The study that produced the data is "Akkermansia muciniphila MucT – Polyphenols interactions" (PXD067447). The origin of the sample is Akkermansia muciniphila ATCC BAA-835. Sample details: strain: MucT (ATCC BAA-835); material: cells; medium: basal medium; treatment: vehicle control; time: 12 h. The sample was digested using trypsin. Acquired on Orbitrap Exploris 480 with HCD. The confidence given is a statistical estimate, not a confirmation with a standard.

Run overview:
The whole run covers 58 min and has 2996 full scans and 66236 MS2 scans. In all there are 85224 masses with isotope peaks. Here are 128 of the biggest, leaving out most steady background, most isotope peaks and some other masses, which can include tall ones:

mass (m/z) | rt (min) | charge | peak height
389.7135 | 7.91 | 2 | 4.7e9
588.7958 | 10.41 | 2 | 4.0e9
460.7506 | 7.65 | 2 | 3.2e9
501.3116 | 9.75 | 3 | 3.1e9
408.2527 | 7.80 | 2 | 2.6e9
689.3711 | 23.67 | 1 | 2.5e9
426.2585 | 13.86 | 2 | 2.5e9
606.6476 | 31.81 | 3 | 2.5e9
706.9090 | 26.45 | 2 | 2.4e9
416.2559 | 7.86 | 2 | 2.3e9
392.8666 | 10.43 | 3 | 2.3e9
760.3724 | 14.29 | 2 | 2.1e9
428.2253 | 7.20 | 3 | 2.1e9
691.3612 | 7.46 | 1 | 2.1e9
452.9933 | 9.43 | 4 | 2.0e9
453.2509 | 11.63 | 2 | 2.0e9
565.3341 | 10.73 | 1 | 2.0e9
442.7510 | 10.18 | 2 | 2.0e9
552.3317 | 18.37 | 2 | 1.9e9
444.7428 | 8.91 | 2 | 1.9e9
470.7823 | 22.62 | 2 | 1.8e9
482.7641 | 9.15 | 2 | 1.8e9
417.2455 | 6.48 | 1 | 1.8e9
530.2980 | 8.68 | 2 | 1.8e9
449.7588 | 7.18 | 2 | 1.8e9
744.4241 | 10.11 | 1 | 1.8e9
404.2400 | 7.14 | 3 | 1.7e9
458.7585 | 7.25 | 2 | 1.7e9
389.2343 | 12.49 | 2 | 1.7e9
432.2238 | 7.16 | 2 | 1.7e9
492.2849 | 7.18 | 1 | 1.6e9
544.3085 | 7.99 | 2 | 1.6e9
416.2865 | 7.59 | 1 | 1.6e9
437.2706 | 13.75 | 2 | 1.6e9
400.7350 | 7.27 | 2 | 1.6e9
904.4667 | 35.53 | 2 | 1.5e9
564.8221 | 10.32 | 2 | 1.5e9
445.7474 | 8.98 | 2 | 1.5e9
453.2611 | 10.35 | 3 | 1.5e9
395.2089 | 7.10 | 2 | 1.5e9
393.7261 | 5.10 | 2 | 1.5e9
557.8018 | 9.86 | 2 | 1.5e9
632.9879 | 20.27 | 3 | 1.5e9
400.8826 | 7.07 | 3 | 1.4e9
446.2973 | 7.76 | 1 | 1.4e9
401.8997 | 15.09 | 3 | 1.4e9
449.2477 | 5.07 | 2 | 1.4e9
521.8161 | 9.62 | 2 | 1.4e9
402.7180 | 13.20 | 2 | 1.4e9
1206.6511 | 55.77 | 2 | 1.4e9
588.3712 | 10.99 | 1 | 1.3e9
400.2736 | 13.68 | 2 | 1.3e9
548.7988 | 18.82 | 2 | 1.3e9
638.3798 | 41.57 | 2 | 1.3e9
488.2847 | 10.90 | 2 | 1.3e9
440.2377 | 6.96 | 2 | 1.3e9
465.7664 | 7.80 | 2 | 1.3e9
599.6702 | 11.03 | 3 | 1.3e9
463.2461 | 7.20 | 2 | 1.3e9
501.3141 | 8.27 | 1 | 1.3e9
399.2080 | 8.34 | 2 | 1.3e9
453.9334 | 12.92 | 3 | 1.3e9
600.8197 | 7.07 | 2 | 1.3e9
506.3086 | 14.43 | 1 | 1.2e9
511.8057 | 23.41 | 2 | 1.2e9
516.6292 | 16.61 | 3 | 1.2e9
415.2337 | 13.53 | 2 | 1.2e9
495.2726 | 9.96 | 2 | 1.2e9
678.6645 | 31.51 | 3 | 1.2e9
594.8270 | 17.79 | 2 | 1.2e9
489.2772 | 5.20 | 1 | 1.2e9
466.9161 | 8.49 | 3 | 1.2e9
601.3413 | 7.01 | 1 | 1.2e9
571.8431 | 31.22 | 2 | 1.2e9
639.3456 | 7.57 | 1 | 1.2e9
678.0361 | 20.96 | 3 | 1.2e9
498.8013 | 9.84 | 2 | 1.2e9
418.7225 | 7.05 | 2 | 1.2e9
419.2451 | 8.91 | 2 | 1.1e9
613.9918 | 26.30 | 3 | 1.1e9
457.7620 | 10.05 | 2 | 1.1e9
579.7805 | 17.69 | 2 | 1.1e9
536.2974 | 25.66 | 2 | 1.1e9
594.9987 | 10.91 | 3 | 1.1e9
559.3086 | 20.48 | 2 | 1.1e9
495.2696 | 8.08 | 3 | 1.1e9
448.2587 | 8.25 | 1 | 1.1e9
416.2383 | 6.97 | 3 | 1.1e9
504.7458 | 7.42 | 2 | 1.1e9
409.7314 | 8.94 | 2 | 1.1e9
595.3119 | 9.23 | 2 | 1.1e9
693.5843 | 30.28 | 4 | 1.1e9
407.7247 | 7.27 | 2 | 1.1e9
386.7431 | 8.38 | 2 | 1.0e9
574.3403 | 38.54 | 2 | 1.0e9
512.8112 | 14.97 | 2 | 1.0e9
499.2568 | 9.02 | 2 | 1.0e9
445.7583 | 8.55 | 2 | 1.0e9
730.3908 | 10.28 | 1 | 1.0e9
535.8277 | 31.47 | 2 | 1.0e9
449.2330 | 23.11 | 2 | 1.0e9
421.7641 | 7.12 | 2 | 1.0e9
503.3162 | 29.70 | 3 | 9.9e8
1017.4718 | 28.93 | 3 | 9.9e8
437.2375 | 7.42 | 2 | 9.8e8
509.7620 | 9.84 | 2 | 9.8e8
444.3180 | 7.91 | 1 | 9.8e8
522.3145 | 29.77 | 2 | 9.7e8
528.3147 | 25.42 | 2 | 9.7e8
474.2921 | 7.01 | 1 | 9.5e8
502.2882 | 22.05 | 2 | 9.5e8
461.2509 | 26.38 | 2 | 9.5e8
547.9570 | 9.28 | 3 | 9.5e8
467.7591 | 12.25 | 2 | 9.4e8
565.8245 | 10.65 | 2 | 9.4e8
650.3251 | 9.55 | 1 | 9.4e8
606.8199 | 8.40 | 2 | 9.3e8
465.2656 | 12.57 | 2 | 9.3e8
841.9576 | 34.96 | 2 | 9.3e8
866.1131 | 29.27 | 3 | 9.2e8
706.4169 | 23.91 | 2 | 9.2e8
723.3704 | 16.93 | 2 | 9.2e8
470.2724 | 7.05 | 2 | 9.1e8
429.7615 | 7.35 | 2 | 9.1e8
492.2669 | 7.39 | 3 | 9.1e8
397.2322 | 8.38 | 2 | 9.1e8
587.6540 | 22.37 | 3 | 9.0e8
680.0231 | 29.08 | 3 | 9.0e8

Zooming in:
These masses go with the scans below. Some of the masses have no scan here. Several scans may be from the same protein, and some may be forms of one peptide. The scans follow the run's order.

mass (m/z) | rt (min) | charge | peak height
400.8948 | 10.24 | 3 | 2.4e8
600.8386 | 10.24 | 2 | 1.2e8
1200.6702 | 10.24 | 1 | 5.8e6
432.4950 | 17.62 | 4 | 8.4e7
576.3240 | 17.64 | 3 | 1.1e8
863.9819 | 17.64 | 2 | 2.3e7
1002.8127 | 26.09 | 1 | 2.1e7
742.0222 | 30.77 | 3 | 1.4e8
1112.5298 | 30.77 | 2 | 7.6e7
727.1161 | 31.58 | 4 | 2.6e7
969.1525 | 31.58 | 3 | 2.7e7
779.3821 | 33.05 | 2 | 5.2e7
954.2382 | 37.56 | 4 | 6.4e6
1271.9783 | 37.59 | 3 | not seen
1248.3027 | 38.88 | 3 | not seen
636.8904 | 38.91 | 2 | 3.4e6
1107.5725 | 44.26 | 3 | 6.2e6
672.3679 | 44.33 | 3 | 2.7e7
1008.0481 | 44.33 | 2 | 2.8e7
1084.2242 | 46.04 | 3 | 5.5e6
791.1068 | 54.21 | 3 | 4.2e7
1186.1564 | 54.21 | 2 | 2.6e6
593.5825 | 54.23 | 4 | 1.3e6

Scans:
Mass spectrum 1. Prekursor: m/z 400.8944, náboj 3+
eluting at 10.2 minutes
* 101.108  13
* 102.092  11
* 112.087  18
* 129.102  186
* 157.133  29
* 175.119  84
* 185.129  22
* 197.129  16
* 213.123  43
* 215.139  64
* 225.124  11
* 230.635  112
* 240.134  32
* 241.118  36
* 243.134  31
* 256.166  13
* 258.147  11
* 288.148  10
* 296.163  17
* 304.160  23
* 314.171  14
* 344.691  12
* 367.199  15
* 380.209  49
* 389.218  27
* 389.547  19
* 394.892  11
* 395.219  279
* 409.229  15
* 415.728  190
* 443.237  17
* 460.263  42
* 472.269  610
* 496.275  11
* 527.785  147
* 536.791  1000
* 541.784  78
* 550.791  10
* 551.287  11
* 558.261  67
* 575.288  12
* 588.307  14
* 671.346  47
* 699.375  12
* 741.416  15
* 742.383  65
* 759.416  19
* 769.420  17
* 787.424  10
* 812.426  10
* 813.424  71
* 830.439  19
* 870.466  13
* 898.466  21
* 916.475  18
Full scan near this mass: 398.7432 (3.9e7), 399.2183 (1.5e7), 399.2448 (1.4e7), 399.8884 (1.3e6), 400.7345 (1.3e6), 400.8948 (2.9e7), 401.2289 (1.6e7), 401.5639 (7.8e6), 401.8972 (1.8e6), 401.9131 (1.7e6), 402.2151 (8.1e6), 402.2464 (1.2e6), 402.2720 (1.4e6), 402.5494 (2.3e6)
Peak labels:
* 175.12 = y1 +R
* 304.16 = y2 +E
* 460.26 = y3 +R
* 230.64 = y3²⁺
* 575.29 = y4 +D
* 288.15 = y4²⁺
* 344.69 = y5²⁺ +L
* 759.42 = y6 +A
* 380.21 = y6²⁺
* 415.73 = y7²⁺ +A
* 472.27 = y8²⁺ +L
* 536.79 = y9²⁺ +E
* 258.15 = b2 +KE
* 741.42 = b7
* 443.24 = y3-NH3
* 558.26 = y4-NH3
* 671.35 = y5-NH3
* 742.38 = y6-NH3
* 813.42 = y7-NH3
* 527.79 = y9-H2O²⁺
* 240.13 = b2-H2O
* 241.12 = b2-NH3
* 213.12 = b4-NH3²⁺
* 496.28 = b5-NH3
* 101.11 = a1
* 394.89 = prec-H2O³⁺
* 395.22 = prec-NH3³⁺
* 157.13 = internal-LA-CO
* 185.13 = internal-LA
* 215.14 = internal-EL-CO
* 225.12 = internal-EL-H2O
* 243.13 = internal-EL
* 256.17 = internal-LAA
* 314.17 = internal-ELA
* 112.09 = imm(R-NH3)
Interpretation: KELAALDRER (confidence 0.99)
From: Small ribosomal subunit protein uS2 (rpsB, B2UPX6)

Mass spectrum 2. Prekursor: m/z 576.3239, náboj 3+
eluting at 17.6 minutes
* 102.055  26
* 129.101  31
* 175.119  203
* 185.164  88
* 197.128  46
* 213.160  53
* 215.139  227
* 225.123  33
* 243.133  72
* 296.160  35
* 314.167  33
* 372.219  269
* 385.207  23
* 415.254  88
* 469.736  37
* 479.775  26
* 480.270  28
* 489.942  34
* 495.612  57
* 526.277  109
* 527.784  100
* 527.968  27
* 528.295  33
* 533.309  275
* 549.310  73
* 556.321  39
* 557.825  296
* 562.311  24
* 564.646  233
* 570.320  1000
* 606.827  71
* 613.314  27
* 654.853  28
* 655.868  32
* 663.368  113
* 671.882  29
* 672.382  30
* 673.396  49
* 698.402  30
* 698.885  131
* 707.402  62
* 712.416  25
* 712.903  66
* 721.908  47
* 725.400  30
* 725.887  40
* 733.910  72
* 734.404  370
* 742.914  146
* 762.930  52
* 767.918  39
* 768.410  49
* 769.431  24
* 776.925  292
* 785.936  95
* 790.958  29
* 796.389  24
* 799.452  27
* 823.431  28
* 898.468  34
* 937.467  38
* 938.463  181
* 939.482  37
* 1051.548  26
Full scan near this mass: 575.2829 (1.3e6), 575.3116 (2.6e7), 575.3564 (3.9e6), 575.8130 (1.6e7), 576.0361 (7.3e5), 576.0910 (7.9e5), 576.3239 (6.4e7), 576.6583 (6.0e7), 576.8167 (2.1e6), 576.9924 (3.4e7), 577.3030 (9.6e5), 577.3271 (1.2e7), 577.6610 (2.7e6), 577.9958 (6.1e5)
Peak labels:
* 175.12 = y1 +R
* 673.40 = y5
* 415.25 = y6²⁺ +R
* 479.78 = y7²⁺ +E
* 557.83 = y8²⁺ +R
* 671.88 = y10²⁺ +LD
* 707.40 = y11²⁺ +A
* 742.91 = y12²⁺ +A
* 495.61 = y12³⁺
* 799.45 = y13²⁺ +L
* 533.31 = y13³⁺
* 243.13 = b2 +EL
* 314.17 = b3 +A
* 385.21 = b4 +A
* 613.31 = b6 +LD
* 769.43 = b7 +R
* 898.47 = b8 +E
* 527.78 = b9²⁺ +R
* 655.87 = b11²⁺ +QK
* 712.42 = b12²⁺ +L
* 776.93 = b13²⁺ +E
* 549.31 = y8-NH3²⁺
* 606.83 = y9-NH3²⁺
* 663.37 = y10-NH3²⁺
* 698.40 = y11-H2O²⁺
* 698.89 = y11-NH3²⁺
* 733.91 = y12-H2O²⁺
* 734.40 = y12-NH3²⁺
* 790.96 = y13-NH3²⁺
* 225.12 = b2-H2O
* 296.16 = b3-H2O
* 767.92 = b13-H2O²⁺
* 768.41 = b13-NH3²⁺
* 102.06 = a1
* 215.14 = a2
* 570.32 = prec-H2O³⁺
* 672.38 = y10²⁺ isotope
Interpretation: ELAALDRERQKLER (confidence 0.99)
From: Small ribosomal subunit protein uS2 (rpsB, B2UPX6)

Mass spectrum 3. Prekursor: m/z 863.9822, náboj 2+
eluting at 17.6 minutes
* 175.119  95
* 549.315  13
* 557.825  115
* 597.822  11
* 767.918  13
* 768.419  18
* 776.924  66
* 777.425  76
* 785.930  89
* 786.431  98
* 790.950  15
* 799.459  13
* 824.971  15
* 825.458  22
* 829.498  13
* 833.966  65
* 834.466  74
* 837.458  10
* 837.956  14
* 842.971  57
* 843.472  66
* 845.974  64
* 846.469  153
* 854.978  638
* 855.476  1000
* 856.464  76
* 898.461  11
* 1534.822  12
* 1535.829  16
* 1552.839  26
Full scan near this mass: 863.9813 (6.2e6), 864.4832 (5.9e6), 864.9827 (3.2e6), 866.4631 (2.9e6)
The same neutral mass as scan 2, at another charge and at about the same time. The peaks in common include scan 2's b8, b13²⁺, y1, y8²⁺ and y13²⁺.
Peak labels:
* 175.12 = y1 +R
* 829.50 = y6
* 557.83 = y8²⁺ +RE
* 799.46 = y13²⁺
* 898.46 = b8
* 1552.84 = b13
* 776.92 = b13²⁺
* 549.32 = y8-NH3²⁺
* 790.95 = y13-NH3²⁺
* 1534.82 = b13-H2O
* 767.92 = b13-H2O²⁺
* 854.98 = prec-H2O²⁺
* 768.42 = b13-H2O²⁺ isotope
* 777.43 = b13²⁺ isotope
* 855.48 = prec-H2O²⁺ isotope
* 1535.83 = b13-H2O isotope
Interpretation: ELAALDRERQKLER (confidence 0.90)
From: Small ribosomal subunit protein uS2 (rpsB, B2UPX6)

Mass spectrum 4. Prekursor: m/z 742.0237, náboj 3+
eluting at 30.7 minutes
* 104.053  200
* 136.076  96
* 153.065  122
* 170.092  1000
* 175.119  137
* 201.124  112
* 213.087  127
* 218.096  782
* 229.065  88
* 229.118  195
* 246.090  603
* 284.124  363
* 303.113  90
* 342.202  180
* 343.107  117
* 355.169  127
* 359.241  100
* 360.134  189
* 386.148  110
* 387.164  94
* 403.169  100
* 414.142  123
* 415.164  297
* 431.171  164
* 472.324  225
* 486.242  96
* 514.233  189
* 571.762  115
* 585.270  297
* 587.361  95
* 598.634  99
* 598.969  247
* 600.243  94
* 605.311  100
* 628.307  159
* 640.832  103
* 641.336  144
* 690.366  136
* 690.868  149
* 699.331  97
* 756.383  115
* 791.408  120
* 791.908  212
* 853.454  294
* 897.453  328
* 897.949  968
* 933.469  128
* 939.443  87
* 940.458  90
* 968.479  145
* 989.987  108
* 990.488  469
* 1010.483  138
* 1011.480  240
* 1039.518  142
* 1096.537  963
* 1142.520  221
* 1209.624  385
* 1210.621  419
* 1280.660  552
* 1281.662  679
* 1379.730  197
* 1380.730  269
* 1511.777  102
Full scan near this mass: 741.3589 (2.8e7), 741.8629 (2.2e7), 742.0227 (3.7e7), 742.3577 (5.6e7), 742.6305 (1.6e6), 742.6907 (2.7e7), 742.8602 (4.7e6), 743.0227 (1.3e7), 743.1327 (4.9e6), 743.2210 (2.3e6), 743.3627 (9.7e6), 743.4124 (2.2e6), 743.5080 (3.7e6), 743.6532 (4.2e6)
Peak labels:
* 175.12 = y1 +R
* 359.24 = y3 +AI
* 472.32 = y4 +I
* 853.45 = y7 +HED
* 968.48 = y8 +D
* 1039.52 = y9 +A
* 1096.54 = y10 +G
* 1209.62 = y11 +I
* 605.31 = y11²⁺
* 1280.66 = y12 +A
* 640.83 = y12²⁺
* 1379.73 = y13 +V
* 690.37 = y13²⁺
* 791.41 = y15²⁺ +AM
* 897.45 = y17²⁺ +PD
* 989.99 = y20²⁺ +GGA
* 246.09 = b2 +NM
* 303.11 = b3 +G
* 360.13 = b4 +G
* 431.17 = b5 +A
* 229.07 = b2-NH3
* 343.11 = b4-NH3
* 414.14 = b5-NH3
* 218.10 = a2
* 201.12 = internal-DI-CO
* 213.09 = internal-PD
* 229.12 = internal-DI
* 284.12 = internal-APD
* 415.16 = internal-PDAM
* 514.23 = internal-PDAMV
* 585.27 = internal-PDAMVA
* 104.05 = imm(M)
* 641.34 = y12²⁺ isotope
* 690.87 = y13²⁺ isotope
* 791.91 = y15²⁺ isotope
* 1210.62 = y11 isotope
* 1281.66 = y12 isotope
* 1380.73 = y13 isotope
Interpretation: NMGGAPDAMVAIGADHEDIAIR (confidence 0.99)
From: Small ribosomal subunit protein uS2 (rpsB, B2UPX6)

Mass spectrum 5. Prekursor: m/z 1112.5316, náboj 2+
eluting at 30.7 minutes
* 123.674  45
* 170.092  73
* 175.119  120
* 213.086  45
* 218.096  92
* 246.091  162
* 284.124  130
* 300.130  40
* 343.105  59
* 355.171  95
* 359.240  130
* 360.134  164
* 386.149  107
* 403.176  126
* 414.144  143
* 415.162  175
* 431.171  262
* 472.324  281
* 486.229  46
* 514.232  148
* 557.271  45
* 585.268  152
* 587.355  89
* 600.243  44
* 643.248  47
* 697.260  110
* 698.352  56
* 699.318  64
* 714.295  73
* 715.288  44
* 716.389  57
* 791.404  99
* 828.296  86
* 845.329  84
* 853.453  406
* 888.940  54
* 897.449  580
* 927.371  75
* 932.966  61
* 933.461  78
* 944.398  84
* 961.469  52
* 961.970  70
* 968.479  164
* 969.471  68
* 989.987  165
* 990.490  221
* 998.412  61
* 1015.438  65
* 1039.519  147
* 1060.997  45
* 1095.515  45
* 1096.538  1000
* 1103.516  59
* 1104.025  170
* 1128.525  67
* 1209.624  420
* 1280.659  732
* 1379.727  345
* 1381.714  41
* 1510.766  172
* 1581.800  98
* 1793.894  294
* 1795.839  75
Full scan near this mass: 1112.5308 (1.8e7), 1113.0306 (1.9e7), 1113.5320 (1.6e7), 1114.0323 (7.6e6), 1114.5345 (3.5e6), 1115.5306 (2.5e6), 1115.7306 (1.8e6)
The same neutral mass as scan 4, at another charge and at about the same time. Recurring here: scan 4's y9, y10, y11, y12, y13, y15²⁺, y17²⁺ and y20²⁺.
Peak labels:
* 175.12 = y1 +R
* 359.24 = y3 +AI
* 472.32 = y4 +I
* 587.36 = y5 +D
* 716.39 = y6 +E
* 853.45 = y7 +H
* 968.48 = y8 +D
* 1039.52 = y9 +A
* 1096.54 = y10 +G
* 1209.62 = y11 +I
* 1280.66 = y12 +A
* 1379.73 = y13 +V
* 1510.77 = y14 +M
* 1581.80 = y15 +A
* 791.40 = y15²⁺
* 1793.89 = y17 +PD
* 897.45 = y17²⁺
* 932.97 = y18²⁺ +A
* 961.47 = y19²⁺ +G
* 989.99 = y20²⁺ +G
* 246.09 = b2 +NM
* 360.13 = b4 +GG
* 431.17 = b5 +A
* 643.25 = b7 +PD
* 714.30 = b8 +A
* 845.33 = b9 +M
* 944.40 = b10 +V
* 1015.44 = b11 +A
* 1128.53 = b12 +I
* 888.94 = y17-NH3²⁺
* 343.11 = b4-NH3
* 414.14 = b5-NH3
* 697.26 = b8-NH3
* 828.30 = b9-NH3
* 927.37 = b10-NH3
* 998.41 = b11-NH3
* 218.10 = a2
* 403.18 = a5
* 1103.52 = prec-H2O²⁺
* 1104.03 = prec-NH3²⁺
* 213.09 = internal-PD
* 284.12 = internal-APD
* 415.16 = internal-PDAM
* 514.23 = internal-PDAMV
* 585.27 = internal-PDAMVA
* 933.46 = y18²⁺ isotope
* 961.97 = y19²⁺ isotope
* 990.49 = y20²⁺ isotope
Interpretation: NMGGAPDAMVAIGADHEDIAIR (confidence 0.99)
From: Small ribosomal subunit protein uS2 (rpsB, B2UPX6)

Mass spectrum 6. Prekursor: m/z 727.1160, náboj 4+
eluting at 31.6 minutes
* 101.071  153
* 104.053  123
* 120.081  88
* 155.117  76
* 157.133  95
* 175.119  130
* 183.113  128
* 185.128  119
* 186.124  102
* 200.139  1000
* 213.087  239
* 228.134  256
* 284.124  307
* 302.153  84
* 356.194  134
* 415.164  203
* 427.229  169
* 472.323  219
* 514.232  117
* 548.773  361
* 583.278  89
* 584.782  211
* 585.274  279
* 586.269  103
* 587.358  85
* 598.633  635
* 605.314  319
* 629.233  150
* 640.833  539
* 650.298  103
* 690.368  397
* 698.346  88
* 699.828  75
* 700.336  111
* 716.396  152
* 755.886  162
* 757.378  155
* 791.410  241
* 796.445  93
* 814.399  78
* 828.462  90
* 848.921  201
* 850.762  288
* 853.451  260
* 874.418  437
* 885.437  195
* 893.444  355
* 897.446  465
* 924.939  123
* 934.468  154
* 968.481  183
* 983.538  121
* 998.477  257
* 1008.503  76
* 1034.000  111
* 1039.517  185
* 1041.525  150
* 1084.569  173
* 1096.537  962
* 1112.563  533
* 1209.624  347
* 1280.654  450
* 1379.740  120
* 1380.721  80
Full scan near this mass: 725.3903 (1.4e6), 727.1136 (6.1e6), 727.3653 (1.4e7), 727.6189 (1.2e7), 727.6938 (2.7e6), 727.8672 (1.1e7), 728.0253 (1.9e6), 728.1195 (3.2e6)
Relative to scan 4, the neutral mass is about 681.39 Da heavier. Shared peaks include scan 4's y9, y10, y12, y12²⁺, y13, y13²⁺, y15²⁺ and y17²⁺. Moved by the same mass: that scan's b4 to 1041.53 (b10 here), b5 to 1112.56 (b11 here).
Peak labels:
* 175.12 = y1 +R
* 472.32 = y4 +IAI
* 587.36 = y5 +D
* 716.40 = y6 +E
* 853.45 = y7 +H
* 427.23 = y7²⁺
* 968.48 = y8 +D
* 1039.52 = y9 +A
* 1096.54 = y10 +G
* 548.77 = y10²⁺
* 1280.65 = y12 +AI
* 640.83 = y12²⁺
* 1379.74 = y13 +V
* 690.37 = y13²⁺
* 755.89 = y14²⁺ +M
* 791.41 = y15²⁺ +A
* 897.45 = y17²⁺ +PD
* 598.63 = y17³⁺
* 850.76 = y25³⁺
* 893.44 = y26³⁺ +Q
* 228.13 = b2 +NL
* 356.19 = b3 +Q
* 796.45 = b7
* 1041.53 = b10 +MGG
* 1112.56 = b11 +A
* 1209.62 = b12 +P
* 605.31 = b12²⁺
* 698.35 = b14²⁺ +DA
* 848.92 = b17²⁺ +MVA
* 200.14 = a2
* 1084.57 = a11
* 157.13 = internal-AI-CO
* 185.13 = internal-AI
* 213.09 = internal-PD
* 284.12 = internal-APD
* 302.15 = internal-AMV
* 415.16 = internal-PDAM
* 514.23 = internal-PDAMV
* 585.27 = internal-PDAMVA
* 101.07 = imm(Q)
* 104.05 = imm(M)
Interpretation: NLQGIRNMGGAPDAMVAIGADHEDIAIR (confidence 0.99)
From: Small ribosomal subunit protein uS2 (rpsB, B2UPX6)

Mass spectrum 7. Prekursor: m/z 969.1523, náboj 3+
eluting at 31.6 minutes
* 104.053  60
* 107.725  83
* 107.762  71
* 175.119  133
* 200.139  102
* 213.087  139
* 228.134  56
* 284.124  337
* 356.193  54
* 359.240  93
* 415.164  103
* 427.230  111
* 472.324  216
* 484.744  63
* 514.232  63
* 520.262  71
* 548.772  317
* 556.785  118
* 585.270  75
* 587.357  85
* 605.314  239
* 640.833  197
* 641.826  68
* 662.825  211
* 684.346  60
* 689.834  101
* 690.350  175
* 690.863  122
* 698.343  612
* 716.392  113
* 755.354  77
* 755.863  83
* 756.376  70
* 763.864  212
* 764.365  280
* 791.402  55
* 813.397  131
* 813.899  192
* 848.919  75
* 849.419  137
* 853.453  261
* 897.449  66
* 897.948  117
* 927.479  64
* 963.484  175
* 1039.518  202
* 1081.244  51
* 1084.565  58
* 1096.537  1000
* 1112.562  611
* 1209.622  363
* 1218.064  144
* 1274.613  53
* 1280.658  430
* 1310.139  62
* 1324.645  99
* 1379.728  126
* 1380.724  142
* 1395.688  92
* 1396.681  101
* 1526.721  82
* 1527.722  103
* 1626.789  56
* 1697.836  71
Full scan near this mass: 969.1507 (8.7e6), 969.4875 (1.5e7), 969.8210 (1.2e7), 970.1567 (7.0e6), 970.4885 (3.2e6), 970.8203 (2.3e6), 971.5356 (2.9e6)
Same neutral mass as scan 6, in a different charge state and at about the same time. The peaks in common include that scan's y9, y10, y10²⁺, y12, y12²⁺, y13, y15²⁺ and y17²⁺.
Peak labels:
* 175.12 = y1 +R
* 359.24 = y3 +AI
* 472.32 = y4 +I
* 587.36 = y5 +D
* 716.39 = y6 +E
* 853.45 = y7 +H
* 427.23 = y7²⁺
* 484.74 = y8²⁺ +D
* 1039.52 = y9 +A
* 520.26 = y9²⁺
* 1096.54 = y10 +G
* 548.77 = y10²⁺
* 1280.66 = y12 +AI
* 640.83 = y12²⁺
* 1379.73 = y13 +V
* 791.40 = y15²⁺ +AM
* 897.45 = y17²⁺ +PD
* 228.13 = b2 +NL
* 356.19 = b3 +Q
* 927.48 = b8
* 1112.56 = b11 +GGA
* 556.79 = b11²⁺
* 1209.62 = b12 +P
* 605.31 = b12²⁺
* 1324.65 = b13 +D
* 662.83 = b13²⁺
* 1395.69 = b14 +A
* 698.34 = b14²⁺
* 1526.72 = b15 +M
* 763.86 = b15²⁺
* 813.40 = b16²⁺ +V
* 848.92 = b17²⁺ +A
* 689.83 = b14-NH3²⁺
* 755.35 = b15-NH3²⁺
* 200.14 = a2
* 1084.57 = a11
* 963.48 = prec-NH3³⁺
* 213.09 = internal-PD
* 284.12 = internal-APD
* 415.16 = internal-PDAM
* 514.23 = internal-PDAMV
* 585.27 = internal-PDAMVA
* 104.05 = imm(M)
* 764.37 = b15²⁺ isotope
* 813.90 = b16²⁺ isotope
* 849.42 = b17²⁺ isotope
* 897.95 = y17²⁺ isotope
* 1380.72 = y13 isotope
* 1396.68 = b14 isotope
* 1527.72 = b15 isotope
Interpretation: NLQGIRNMGGAPDAMVAIGADHEDIAIR (confidence 0.99)
From: Small ribosomal subunit protein uS2 (rpsB, B2UPX6)

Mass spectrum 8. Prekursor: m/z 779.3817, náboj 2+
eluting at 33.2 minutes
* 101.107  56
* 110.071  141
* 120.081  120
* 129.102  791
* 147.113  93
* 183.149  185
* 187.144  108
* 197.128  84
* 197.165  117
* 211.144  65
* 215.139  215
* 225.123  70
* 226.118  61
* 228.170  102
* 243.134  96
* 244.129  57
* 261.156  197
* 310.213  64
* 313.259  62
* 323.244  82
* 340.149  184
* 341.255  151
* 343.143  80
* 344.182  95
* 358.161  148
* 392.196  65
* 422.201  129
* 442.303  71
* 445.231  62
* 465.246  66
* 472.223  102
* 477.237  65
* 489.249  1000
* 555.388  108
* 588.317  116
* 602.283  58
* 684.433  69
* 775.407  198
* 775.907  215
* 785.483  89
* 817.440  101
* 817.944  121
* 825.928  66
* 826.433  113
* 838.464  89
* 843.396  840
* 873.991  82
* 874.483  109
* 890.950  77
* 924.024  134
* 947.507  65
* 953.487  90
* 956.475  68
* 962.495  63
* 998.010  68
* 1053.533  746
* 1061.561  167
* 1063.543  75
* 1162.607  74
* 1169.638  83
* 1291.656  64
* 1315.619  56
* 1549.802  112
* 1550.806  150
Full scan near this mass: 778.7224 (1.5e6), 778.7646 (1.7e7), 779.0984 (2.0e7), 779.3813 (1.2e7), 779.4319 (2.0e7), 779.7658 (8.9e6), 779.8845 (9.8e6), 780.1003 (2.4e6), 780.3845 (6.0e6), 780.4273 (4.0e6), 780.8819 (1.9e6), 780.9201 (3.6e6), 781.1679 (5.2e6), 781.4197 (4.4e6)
Peak labels:
* 843.40 = y8
* 422.20 = y8²⁺
* 956.48 = y9 +I
* 1053.53 = y10 +P
* 1315.62 = y12 +DF
* 243.13 = b2 +EI
* 358.16 = b3 +D
* 602.28 = b5 +FP
* 225.12 = b2-H2O
* 340.15 = b3-H2O
* 215.14 = a2
* 120.08 = imm(F)
Interpretation: EIDFPIPGNDDAVR (confidence 0.90)
From: Small ribosomal subunit protein uS2 (rpsB, B2UPX6)
Probable co-eluting peptide: KVITIETPTGELVDHLVPMNK/3 at m/z 778.76, with y1 147.11, b2 228.17, y2 261.16, b3 341.26, y3 392.20, b4 442.30, y4 489.25, b5 555.39, y5 588.32, b6 684.43, y7 838.46, y8 953.49, b11 1169.64, y14 1549.80

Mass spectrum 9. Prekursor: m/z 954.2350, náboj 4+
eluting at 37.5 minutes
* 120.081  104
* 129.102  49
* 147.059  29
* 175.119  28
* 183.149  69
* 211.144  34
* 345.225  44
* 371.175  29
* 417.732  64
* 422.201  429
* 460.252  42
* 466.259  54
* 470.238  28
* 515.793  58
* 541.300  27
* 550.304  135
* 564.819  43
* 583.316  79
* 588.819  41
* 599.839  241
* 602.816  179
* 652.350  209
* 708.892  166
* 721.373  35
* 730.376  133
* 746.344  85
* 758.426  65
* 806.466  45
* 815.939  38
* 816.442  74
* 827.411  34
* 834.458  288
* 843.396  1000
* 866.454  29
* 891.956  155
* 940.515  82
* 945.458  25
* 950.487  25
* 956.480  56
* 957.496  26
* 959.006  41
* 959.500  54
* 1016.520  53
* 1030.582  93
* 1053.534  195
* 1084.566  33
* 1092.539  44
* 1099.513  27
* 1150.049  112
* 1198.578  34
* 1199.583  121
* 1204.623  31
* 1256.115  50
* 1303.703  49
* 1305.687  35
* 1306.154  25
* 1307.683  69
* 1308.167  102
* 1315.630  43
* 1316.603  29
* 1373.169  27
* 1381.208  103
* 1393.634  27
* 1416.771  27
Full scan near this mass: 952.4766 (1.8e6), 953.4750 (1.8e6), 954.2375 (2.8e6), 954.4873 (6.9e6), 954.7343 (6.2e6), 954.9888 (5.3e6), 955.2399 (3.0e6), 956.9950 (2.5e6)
Against scan 8, the neutral mass is about 2256.16 Da heavier. Recurring here: scan 8's y8, y8²⁺, y9, y10 and y12.
Peak labels:
* 175.12 = y1 +R
* 345.23 = y3 +AV
* 460.25 = y4 +D
* 746.34 = y7 +GND
* 843.40 = y8 +P
* 422.20 = y8²⁺
* 956.48 = y9 +I
* 1053.53 = y10 +P
* 1315.63 = y12 +DF
* 891.96 = y16²⁺
* 1092.54 = y20²⁺
* 1150.05 = y21²⁺ +D
* 1199.58 = y22²⁺ +V
* 1256.12 = y23²⁺ +L
* 721.37 = b6
* 834.46 = b7 +I
* 417.73 = b7²⁺
* 466.26 = b8²⁺ +P
* 1030.58 = b9 +V
* 515.79 = b9²⁺
* 1204.62 = b10 +C(+71.04)
* 602.82 = b10²⁺
* 1303.70 = b11 +V
* 652.35 = b11²⁺
* 1416.77 = b12 +L
* 708.89 = b12²⁺
* 758.43 = b13²⁺ +V
* 815.94 = b14²⁺ +D
* 959.01 = b17²⁺ +TNA
* 1016.52 = b18²⁺ +D
* 1381.21 = b24²⁺
* 816.44 = b7-H2O
* 950.49 = b17-NH3²⁺
* 806.47 = a7
* 183.15 = internal-IP-CO
* 211.14 = internal-IP
* 371.18 = internal-PVC(+71.04)
* 730.38 = internal-PKEIDF
* 120.08 = imm(F)
* 959.50 = b17²⁺ isotope
Interpretation: EAHRLNIPVC(+71.04)VLVDTNADPKEIDFPIPGNDDAVR (confidence 0.90)
From: Small ribosomal subunit protein uS2 (rpsB, B2UPX6)

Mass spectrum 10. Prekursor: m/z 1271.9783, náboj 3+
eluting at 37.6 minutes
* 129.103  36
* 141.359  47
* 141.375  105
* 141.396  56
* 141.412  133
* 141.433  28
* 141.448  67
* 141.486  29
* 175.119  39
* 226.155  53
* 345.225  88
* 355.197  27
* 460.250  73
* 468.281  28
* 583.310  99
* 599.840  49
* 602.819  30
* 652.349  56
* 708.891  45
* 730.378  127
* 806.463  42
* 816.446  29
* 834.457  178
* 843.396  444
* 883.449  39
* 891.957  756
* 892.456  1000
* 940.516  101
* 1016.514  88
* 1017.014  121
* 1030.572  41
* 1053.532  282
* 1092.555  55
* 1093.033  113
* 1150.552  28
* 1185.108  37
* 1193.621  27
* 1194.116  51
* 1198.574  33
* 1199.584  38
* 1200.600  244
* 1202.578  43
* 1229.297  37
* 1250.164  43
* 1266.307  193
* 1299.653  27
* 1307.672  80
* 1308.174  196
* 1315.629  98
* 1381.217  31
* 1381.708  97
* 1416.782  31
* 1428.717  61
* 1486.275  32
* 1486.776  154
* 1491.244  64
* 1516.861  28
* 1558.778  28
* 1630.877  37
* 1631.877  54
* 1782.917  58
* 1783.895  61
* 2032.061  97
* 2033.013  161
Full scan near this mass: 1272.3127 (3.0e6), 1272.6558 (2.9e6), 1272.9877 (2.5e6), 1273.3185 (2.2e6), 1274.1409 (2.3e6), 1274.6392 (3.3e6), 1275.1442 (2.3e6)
Peak labels:
* 175.12 = y1 +R
* 345.23 = y3 +AV
* 460.25 = y4 +D
* 843.40 = y8
* 1053.53 = y10 +PI
* 1200.60 = y11 +F
* 1315.63 = y12 +D
* 1428.72 = y13 +I
* 1782.92 = y16 +PKE
* 891.96 = y16²⁺
* 1199.58 = y22²⁺
* 834.46 = b7
* 1030.57 = b9 +PV
* 602.82 = b10²⁺ +C(+71.04)
* 652.35 = b11²⁺ +V
* 1416.78 = b12 +L
* 708.89 = b12²⁺
* 1630.88 = b14 +VD
* 2032.06 = b18
* 1016.51 = b18²⁺
* 1193.62 = b21²⁺ +PKE
* 1250.16 = b22²⁺ +I
* 1307.67 = b23²⁺ +D
* 1381.22 = b24²⁺ +F
* 1486.28 = b26²⁺ +PI
* 883.45 = y16-NH3²⁺
* 816.45 = b7-H2O
* 1185.11 = b21-NH3²⁺
* 806.46 = a7
* 1266.31 = prec-NH3³⁺
* 226.16 = internal-PK
* 355.20 = internal-PKE
* 468.28 = internal-PKEI
* 583.31 = internal-PKEID
* 730.38 = internal-PKEIDF
* 892.46 = y16²⁺ isotope
* 1017.01 = b18²⁺ isotope
* 1194.12 = b21²⁺ isotope
* 1308.17 = b23²⁺ isotope
* 1381.71 = b24²⁺ isotope
* 1631.88 = b14 isotope
Interpretation: EAHRLNIPVC(+71.04)VLVDTNADPKEIDFPIPGNDDAVR (confidence 0.40); else none of these (confidence 0.60)
From: Small ribosomal subunit protein uS2 (rpsB, B2UPX6), if the peptide is right

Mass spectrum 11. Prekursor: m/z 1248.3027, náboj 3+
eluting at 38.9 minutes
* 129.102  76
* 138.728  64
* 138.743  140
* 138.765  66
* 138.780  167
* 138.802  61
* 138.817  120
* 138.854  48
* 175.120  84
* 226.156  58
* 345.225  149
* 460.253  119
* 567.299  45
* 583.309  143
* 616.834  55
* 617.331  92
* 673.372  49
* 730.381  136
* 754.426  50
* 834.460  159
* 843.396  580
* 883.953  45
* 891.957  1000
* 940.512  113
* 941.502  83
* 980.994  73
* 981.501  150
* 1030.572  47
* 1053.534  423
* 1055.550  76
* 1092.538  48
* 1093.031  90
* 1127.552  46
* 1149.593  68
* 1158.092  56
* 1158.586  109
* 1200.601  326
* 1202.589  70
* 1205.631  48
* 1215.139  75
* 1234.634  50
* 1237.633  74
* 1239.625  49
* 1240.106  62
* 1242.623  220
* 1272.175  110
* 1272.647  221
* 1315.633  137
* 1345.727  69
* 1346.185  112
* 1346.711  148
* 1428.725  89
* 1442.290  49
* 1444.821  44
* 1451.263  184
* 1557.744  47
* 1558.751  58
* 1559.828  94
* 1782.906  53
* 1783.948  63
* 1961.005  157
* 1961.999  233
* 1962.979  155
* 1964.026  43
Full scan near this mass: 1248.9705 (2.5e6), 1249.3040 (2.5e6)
Relative to scan 9, this peptide measures about 71.02 Da lighter. The peaks in common include that scan's y1, y3, y4, y8, y10, y12, y16²⁺ and y20²⁺. Moved by the same mass, divided by the ion's charge: that scan's b10²⁺ to 567.30, b11²⁺ to 616.83, b12 to 1345.73, b12²⁺ to 673.37, b18²⁺ to 980.99.
Peak labels:
* 175.12 = y1 +R
* 345.23 = y3 +AV
* 460.25 = y4 +D
* 843.40 = y8
* 1053.53 = y10 +PI
* 1200.60 = y11 +F
* 1315.63 = y12 +D
* 1428.73 = y13 +I
* 1557.74 = y14 +E
* 1782.91 = y16 +PK
* 891.96 = y16²⁺
* 1092.54 = y20²⁺
* 834.46 = b7
* 1030.57 = b9 +PV
* 567.30 = b10²⁺ +C
* 616.83 = b11²⁺ +V
* 1345.73 = b12 +L
* 673.37 = b12²⁺
* 1444.82 = b13 +V
* 1559.83 = b14 +D
* 1961.01 = b18
* 980.99 = b18²⁺
* 1158.09 = b21²⁺ +PKE
* 1149.59 = b21-NH3²⁺
* 1205.63 = b22-H2O²⁺
* 1242.62 = prec-NH3³⁺
* 226.16 = internal-PK
* 583.31 = internal-PKEID
* 730.38 = internal-PKEIDF
* 981.50 = b18²⁺ isotope
* 1093.03 = y20²⁺ isotope
* 1158.59 = b21²⁺ isotope
* 1558.75 = y14 isotope
* 1962.00 = b18 isotope
Interpretation: EAHRLNIPVCVLVDTNADPKEIDFPIPGNDDAVR (confidence 0.99)
From: Small ribosomal subunit protein uS2 (rpsB, B2UPX6)

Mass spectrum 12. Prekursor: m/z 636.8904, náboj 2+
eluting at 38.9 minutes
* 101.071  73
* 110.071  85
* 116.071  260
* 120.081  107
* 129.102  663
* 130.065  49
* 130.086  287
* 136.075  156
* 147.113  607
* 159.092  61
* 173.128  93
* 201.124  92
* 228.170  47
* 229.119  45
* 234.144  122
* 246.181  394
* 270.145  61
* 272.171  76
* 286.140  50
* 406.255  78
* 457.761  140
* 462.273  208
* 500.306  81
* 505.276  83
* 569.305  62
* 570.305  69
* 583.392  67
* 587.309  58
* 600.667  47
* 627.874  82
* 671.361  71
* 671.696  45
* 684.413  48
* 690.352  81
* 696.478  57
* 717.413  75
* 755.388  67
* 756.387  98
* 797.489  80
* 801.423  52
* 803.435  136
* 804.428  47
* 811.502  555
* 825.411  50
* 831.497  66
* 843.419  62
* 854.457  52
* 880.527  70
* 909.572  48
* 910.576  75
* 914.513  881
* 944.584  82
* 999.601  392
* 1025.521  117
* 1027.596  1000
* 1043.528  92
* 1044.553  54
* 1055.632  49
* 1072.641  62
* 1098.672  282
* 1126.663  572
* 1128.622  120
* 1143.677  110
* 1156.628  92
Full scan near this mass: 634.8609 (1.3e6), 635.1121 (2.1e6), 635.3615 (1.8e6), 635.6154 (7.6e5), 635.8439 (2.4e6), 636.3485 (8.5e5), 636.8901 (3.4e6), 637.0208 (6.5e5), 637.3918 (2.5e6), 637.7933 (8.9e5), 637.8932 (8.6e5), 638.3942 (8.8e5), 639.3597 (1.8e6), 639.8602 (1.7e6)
Peak labels:
* 147.11 = y1 +K
* 246.18 = y2 +V
* 462.27 = y4 +CI
* 201.12 = b2 +SI
* 583.39 = b5 +RLI
* 696.48 = b6 +L
* 811.50 = b7 +D
* 406.26 = b7²⁺
* 914.51 = b8 +C
* 457.76 = b8²⁺
* 1027.60 = b9 +I
* 1126.66 = b10 +V
* 129.10 = y1-H2O
* 130.09 = y1-NH3
* 228.17 = y2-H2O
* 1055.63 = y9-NH3
* 173.13 = a2
* 999.60 = a9
* 1098.67 = a10
* 229.12 = internal-LD
Interpretation: SIRLILDCIVK (confidence 0.99)
From: Small ribosomal subunit protein uS2 (rpsB, B2UPX6)

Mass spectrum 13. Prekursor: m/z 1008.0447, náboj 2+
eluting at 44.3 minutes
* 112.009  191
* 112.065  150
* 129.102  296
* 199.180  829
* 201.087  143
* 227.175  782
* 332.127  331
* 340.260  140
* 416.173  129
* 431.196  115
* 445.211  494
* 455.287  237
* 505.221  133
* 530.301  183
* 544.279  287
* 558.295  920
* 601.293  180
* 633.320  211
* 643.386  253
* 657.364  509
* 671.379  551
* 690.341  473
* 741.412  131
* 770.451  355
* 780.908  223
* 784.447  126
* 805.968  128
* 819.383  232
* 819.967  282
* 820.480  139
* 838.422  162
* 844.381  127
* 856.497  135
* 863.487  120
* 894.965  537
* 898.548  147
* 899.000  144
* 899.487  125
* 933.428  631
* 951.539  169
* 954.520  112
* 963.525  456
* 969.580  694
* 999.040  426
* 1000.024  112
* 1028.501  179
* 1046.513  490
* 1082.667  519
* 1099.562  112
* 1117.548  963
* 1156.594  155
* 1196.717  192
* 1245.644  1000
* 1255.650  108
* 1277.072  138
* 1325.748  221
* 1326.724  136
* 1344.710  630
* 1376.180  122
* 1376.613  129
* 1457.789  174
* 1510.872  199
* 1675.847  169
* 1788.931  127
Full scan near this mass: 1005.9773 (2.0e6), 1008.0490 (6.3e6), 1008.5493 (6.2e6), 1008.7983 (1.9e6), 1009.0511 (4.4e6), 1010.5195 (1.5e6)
Peak labels:
* 505.22 = y6
* 633.32 = y7 +K
* 690.34 = y8 +G
* 819.38 = y9 +E
* 933.43 = y10 +N
* 1046.51 = y11 +I
* 1117.55 = y12 +A
* 1245.64 = y13 +K
* 1344.71 = y14 +V
* 1457.79 = y15 +I
* 780.91 = y16²⁺ +C
* 1675.85 = y17 +D
* 838.42 = y17²⁺
* 1788.93 = y18 +L
* 894.97 = y18²⁺
* 227.18 = b2 +LI
* 340.26 = b3 +L
* 455.29 = b4 +D
* 558.30 = b5 +C
* 671.38 = b6 +I
* 770.45 = b7 +V
* 898.55 = b8 +K
* 969.58 = b9 +A
* 1082.67 = b10 +I
* 1196.72 = b11 +N
* 1325.75 = b12 +E
* 1510.87 = b14 +GK
* 784.45 = b15²⁺ +G
* 819.97 = b16²⁺ +A
* 863.49 = b17²⁺ +S
* 899.00 = b18²⁺ +A
* 963.53 = b19²⁺ +E
* 201.09 = y2-H2O
* 1028.50 = y11-H2O
* 954.52 = b19-H2O²⁺
* 199.18 = a2
* 530.30 = a5
* 643.39 = a6
* 999.04 = prec-H2O²⁺
* 332.13 = internal-LDC
* 431.20 = internal-DCIV
* 445.21 = internal-ILDC
Interpretation: LILDCIVKAINEGKGASAEA (confidence 0.99)
From: Small ribosomal subunit protein uS2 (rpsB, B2UPX6)

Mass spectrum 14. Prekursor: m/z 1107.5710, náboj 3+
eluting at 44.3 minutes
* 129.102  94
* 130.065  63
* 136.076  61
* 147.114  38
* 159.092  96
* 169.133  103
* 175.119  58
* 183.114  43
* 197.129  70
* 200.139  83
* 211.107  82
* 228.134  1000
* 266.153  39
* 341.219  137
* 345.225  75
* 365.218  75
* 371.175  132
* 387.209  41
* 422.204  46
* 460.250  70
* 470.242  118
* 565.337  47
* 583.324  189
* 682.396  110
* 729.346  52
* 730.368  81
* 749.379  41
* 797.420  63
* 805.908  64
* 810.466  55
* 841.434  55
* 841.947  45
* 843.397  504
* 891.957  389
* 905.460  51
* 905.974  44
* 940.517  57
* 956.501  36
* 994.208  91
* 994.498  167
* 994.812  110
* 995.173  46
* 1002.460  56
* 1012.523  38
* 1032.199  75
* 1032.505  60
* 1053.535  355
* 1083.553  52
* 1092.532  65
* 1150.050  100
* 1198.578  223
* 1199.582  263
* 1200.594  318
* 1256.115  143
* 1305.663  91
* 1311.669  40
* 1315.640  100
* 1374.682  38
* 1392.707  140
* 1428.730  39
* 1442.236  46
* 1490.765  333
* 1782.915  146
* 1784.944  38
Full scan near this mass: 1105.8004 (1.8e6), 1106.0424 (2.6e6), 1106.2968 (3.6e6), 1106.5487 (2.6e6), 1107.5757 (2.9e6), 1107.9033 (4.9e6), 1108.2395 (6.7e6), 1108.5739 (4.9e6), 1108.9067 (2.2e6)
Relative to scan 9, the neutral mass is about 493.22 Da lighter. Recurring here: scan 9's y8²⁺, y10, y12, y16²⁺, y20²⁺, y21²⁺, y22²⁺ and y23²⁺. Shifted by that mass: that scan's b11 to 810.47 (b7 here).
Peak labels:
* 175.12 = y1 +R
* 345.23 = y3 +AV
* 460.25 = y4 +D
* 843.40 = y8
* 422.20 = y8²⁺
* 1053.54 = y10 +PI
* 1200.59 = y11 +F
* 1315.64 = y12 +D
* 1428.73 = y13 +I
* 1782.92 = y16 +PKE
* 891.96 = y16²⁺
* 1092.53 = y20²⁺
* 1150.05 = y21²⁺ +D
* 1199.58 = y22²⁺ +V
* 1256.12 = y23²⁺ +L
* 1305.66 = y24²⁺ +V
* 1392.71 = y25²⁺ +C(+71.04)
* 1442.24 = y26²⁺ +V
* 1490.77 = y27²⁺ +P
* 228.13 = b2 +LN
* 341.22 = b3 +I
* 810.47 = b7
* 211.11 = b2-NH3
* 200.14 = a2
* 169.13 = internal-PV-CO
* 197.13 = internal-PV
* 365.22 = internal-PIPG
* 371.18 = internal-PVC(+71.04)
* 387.21 = internal-C(+71.04)VL
* 470.24 = internal-PVC(+71.04)V
* 682.40 = internal-PVC(+71.04)VLV
Interpretation: LNIPVC(+71.04)VLVDTNADPKEIDFPIPGNDDAVR (confidence 0.85); else none of these (confidence 0.15)
From: Small ribosomal subunit protein uS2 (rpsB, B2UPX6)

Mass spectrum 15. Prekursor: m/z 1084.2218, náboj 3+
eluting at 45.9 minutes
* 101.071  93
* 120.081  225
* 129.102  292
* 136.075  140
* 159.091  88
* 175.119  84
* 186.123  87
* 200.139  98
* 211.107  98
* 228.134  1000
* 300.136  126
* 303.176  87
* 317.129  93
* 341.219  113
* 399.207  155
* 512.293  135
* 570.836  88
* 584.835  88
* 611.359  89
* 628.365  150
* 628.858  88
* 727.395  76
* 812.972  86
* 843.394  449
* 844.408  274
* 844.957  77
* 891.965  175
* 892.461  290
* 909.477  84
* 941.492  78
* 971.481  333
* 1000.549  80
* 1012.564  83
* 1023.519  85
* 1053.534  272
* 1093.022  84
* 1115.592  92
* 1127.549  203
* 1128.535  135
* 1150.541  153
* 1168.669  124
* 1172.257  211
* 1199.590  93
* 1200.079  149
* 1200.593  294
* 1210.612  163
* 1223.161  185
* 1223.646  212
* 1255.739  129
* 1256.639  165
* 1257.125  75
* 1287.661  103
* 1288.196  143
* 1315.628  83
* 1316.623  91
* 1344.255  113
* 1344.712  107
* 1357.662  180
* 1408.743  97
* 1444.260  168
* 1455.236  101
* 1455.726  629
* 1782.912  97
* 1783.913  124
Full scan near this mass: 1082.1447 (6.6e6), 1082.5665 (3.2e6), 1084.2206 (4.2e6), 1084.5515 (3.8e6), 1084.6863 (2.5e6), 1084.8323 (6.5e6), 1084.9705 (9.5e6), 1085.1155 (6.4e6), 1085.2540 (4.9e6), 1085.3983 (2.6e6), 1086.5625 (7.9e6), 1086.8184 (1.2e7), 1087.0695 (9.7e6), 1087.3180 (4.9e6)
Relative to scan 14, this peptide measures about 70.05 Da lighter. Recurring here: that scan's b3, y1, y8, y10, y11, y12, y16 and y16²⁺. Moved by the same mass, divided by the ion's charge: that scan's y25²⁺ to 1357.66, y27²⁺ to 1455.73.
Peak labels:
* 175.12 = y1 +R
* 843.39 = y8
* 1053.53 = y10 +PI
* 1200.59 = y11 +F
* 1315.63 = y12 +D
* 1782.91 = y16
* 891.97 = y16²⁺
* 1093.02 = y20²⁺
* 1150.54 = y21²⁺ +D
* 1200.08 = y22²⁺ +V
* 1357.66 = y25²⁺ +CVL
* 1455.73 = y27²⁺ +PV
* 228.13 = b2 +LN
* 341.22 = b3 +I
* 211.11 = b2-NH3
* 200.14 = a2
* 300.14 = internal-PVC
* 399.21 = internal-PVCV
* 512.29 = internal-PVCVL
* 611.36 = internal-PVCVLV
* 120.08 = imm(F)
* 892.46 = y16²⁺ isotope
* 1316.62 = y12 isotope
* 1783.91 = y16 isotope
Interpretation: LNIPVCVLVDTN(+0.98)ADPKEIDFPIPGNDDAVR (confidence 0.90)
From: Small ribosomal subunit protein uS2 (rpsB, B2UPX6)

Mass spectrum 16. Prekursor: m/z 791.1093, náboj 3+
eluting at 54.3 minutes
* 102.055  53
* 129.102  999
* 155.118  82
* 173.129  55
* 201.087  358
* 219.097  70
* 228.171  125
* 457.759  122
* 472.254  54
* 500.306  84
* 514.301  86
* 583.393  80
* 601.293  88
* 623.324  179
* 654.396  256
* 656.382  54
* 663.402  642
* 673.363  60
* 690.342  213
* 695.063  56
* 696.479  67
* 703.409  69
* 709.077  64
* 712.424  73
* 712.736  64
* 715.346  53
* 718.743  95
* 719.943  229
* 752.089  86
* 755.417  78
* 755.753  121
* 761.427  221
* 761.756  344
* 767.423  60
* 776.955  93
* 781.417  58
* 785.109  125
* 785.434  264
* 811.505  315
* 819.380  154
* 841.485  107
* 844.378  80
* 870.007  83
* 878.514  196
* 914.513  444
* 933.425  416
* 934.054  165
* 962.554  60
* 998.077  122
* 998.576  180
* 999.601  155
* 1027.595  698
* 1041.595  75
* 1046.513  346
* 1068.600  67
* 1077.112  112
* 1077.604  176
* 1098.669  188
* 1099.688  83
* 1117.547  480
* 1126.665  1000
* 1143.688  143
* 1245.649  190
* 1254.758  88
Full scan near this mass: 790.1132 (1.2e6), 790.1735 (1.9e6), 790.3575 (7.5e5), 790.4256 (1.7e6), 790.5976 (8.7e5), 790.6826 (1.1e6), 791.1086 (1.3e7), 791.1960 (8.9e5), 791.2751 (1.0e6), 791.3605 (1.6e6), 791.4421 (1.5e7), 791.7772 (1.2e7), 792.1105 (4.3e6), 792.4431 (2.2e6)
Against scan 13, this peptide measures about 356.23 Da heavier. The peaks in common include that scan's y8, y9, y10, y11, y12 and y13. Shifted by that mass: that scan's b2 to 583.39 (b5 here), b3 to 696.48 (b6 here), b4 to 811.51 (b7 here), b5 to 914.51 (b8 here), b6 to 1027.60 (b9 here).
Peak labels:
* 219.10 = y2 +EA
* 690.34 = y8
* 819.38 = y9 +E
* 933.43 = y10 +N
* 1046.51 = y11 +I
* 1117.55 = y12 +A
* 1245.65 = y13 +K
* 623.32 = y13²⁺
* 583.39 = b5
* 696.48 = b6 +L
* 811.51 = b7 +D
* 914.51 = b8 +C
* 457.76 = b8²⁺
* 1027.60 = b9 +I
* 514.30 = b9²⁺
* 1126.67 = b10 +V
* 1254.76 = b11 +K
* 663.40 = b12²⁺ +A
* 719.94 = b13²⁺ +I
* 841.49 = b15²⁺ +NE
* 870.01 = b16²⁺ +G
* 934.05 = b17²⁺ +K
* 962.55 = b18²⁺ +G
* 998.08 = b19²⁺ +A
* 1041.60 = b20²⁺ +S
* 1077.11 = b21²⁺ +A
* 201.09 = y2-H2O
* 654.40 = b12-H2O²⁺
* 1068.60 = b21-NH3²⁺
* 173.13 = a2
* 999.60 = a9
* 1098.67 = a10
* 785.11 = prec-H2O³⁺
* 785.43 = prec-NH3³⁺
* 228.17 = internal-VK
* 102.06 = imm(E)
* 998.58 = b19²⁺ isotope
Interpretation: SIRLILDCIVKAINEGKGASAEA (confidence 0.99)
From: Small ribosomal subunit protein uS2 (rpsB, B2UPX6)

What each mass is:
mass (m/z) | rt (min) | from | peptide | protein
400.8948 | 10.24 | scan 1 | KELAALDRER | rpsB
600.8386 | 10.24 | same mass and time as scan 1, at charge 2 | KELAALDRER | rpsB
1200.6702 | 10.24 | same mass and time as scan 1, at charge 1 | KELAALDRER | rpsB
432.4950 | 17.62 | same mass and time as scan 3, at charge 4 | ELAALDRERQKLER | rpsB
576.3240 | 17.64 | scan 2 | ELAALDRERQKLER | rpsB
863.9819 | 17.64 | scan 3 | ELAALDRERQKLER | rpsB
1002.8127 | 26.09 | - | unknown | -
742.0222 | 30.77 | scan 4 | NMGGAPDAMVAIGADHEDIAIR | rpsB
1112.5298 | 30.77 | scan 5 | NMGGAPDAMVAIGADHEDIAIR | rpsB
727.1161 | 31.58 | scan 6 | NLQGIRNMGGAPDAMVAIGADHEDIAIR | rpsB
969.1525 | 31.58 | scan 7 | NLQGIRNMGGAPDAMVAIGADHEDIAIR | rpsB
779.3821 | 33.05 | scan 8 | EIDFPIPGNDDAVR | rpsB
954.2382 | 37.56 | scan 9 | EAHRLNIPVC(+71.04)VLVDTNADPKEIDFPIPGNDDAVR | rpsB
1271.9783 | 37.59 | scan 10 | EAHRLNIPVC(+71.04)VLVDTNADPKEIDFPIPGNDDAVR (only a guess) | rpsB, if the peptide is right
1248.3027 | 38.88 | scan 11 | EAHRLNIPVCVLVDTNADPKEIDFPIPGNDDAVR | rpsB
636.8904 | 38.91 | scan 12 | SIRLILDCIVK | rpsB
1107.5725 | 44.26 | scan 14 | LNIPVC(+71.04)VLVDTNADPKEIDFPIPGNDDAVR | rpsB
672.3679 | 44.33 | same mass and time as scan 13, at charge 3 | LILDCIVKAINEGKGASAEA | rpsB
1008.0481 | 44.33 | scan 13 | LILDCIVKAINEGKGASAEA | rpsB
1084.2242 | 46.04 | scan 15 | LNIPVCVLVDTN(+0.98)ADPKEIDFPIPGNDDAVR | rpsB
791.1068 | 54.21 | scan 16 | SIRLILDCIVKAINEGKGASAEA | rpsB
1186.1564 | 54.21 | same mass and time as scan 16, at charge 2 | SIRLILDCIVKAINEGKGASAEA | rpsB
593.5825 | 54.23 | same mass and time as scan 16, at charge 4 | SIRLILDCIVKAINEGKGASAEA | rpsB

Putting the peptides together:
- Scans 1, 2, 3, 4, 5, 6, 7, 8, 9, 11, 12, 13, 14, 15 and 16: 10 peptides of Small ribosomal subunit protein uS2 (rpsB, B2UPX6). These scans cover residues 132-231 of its 231 residues. Scan 10 may belong here too.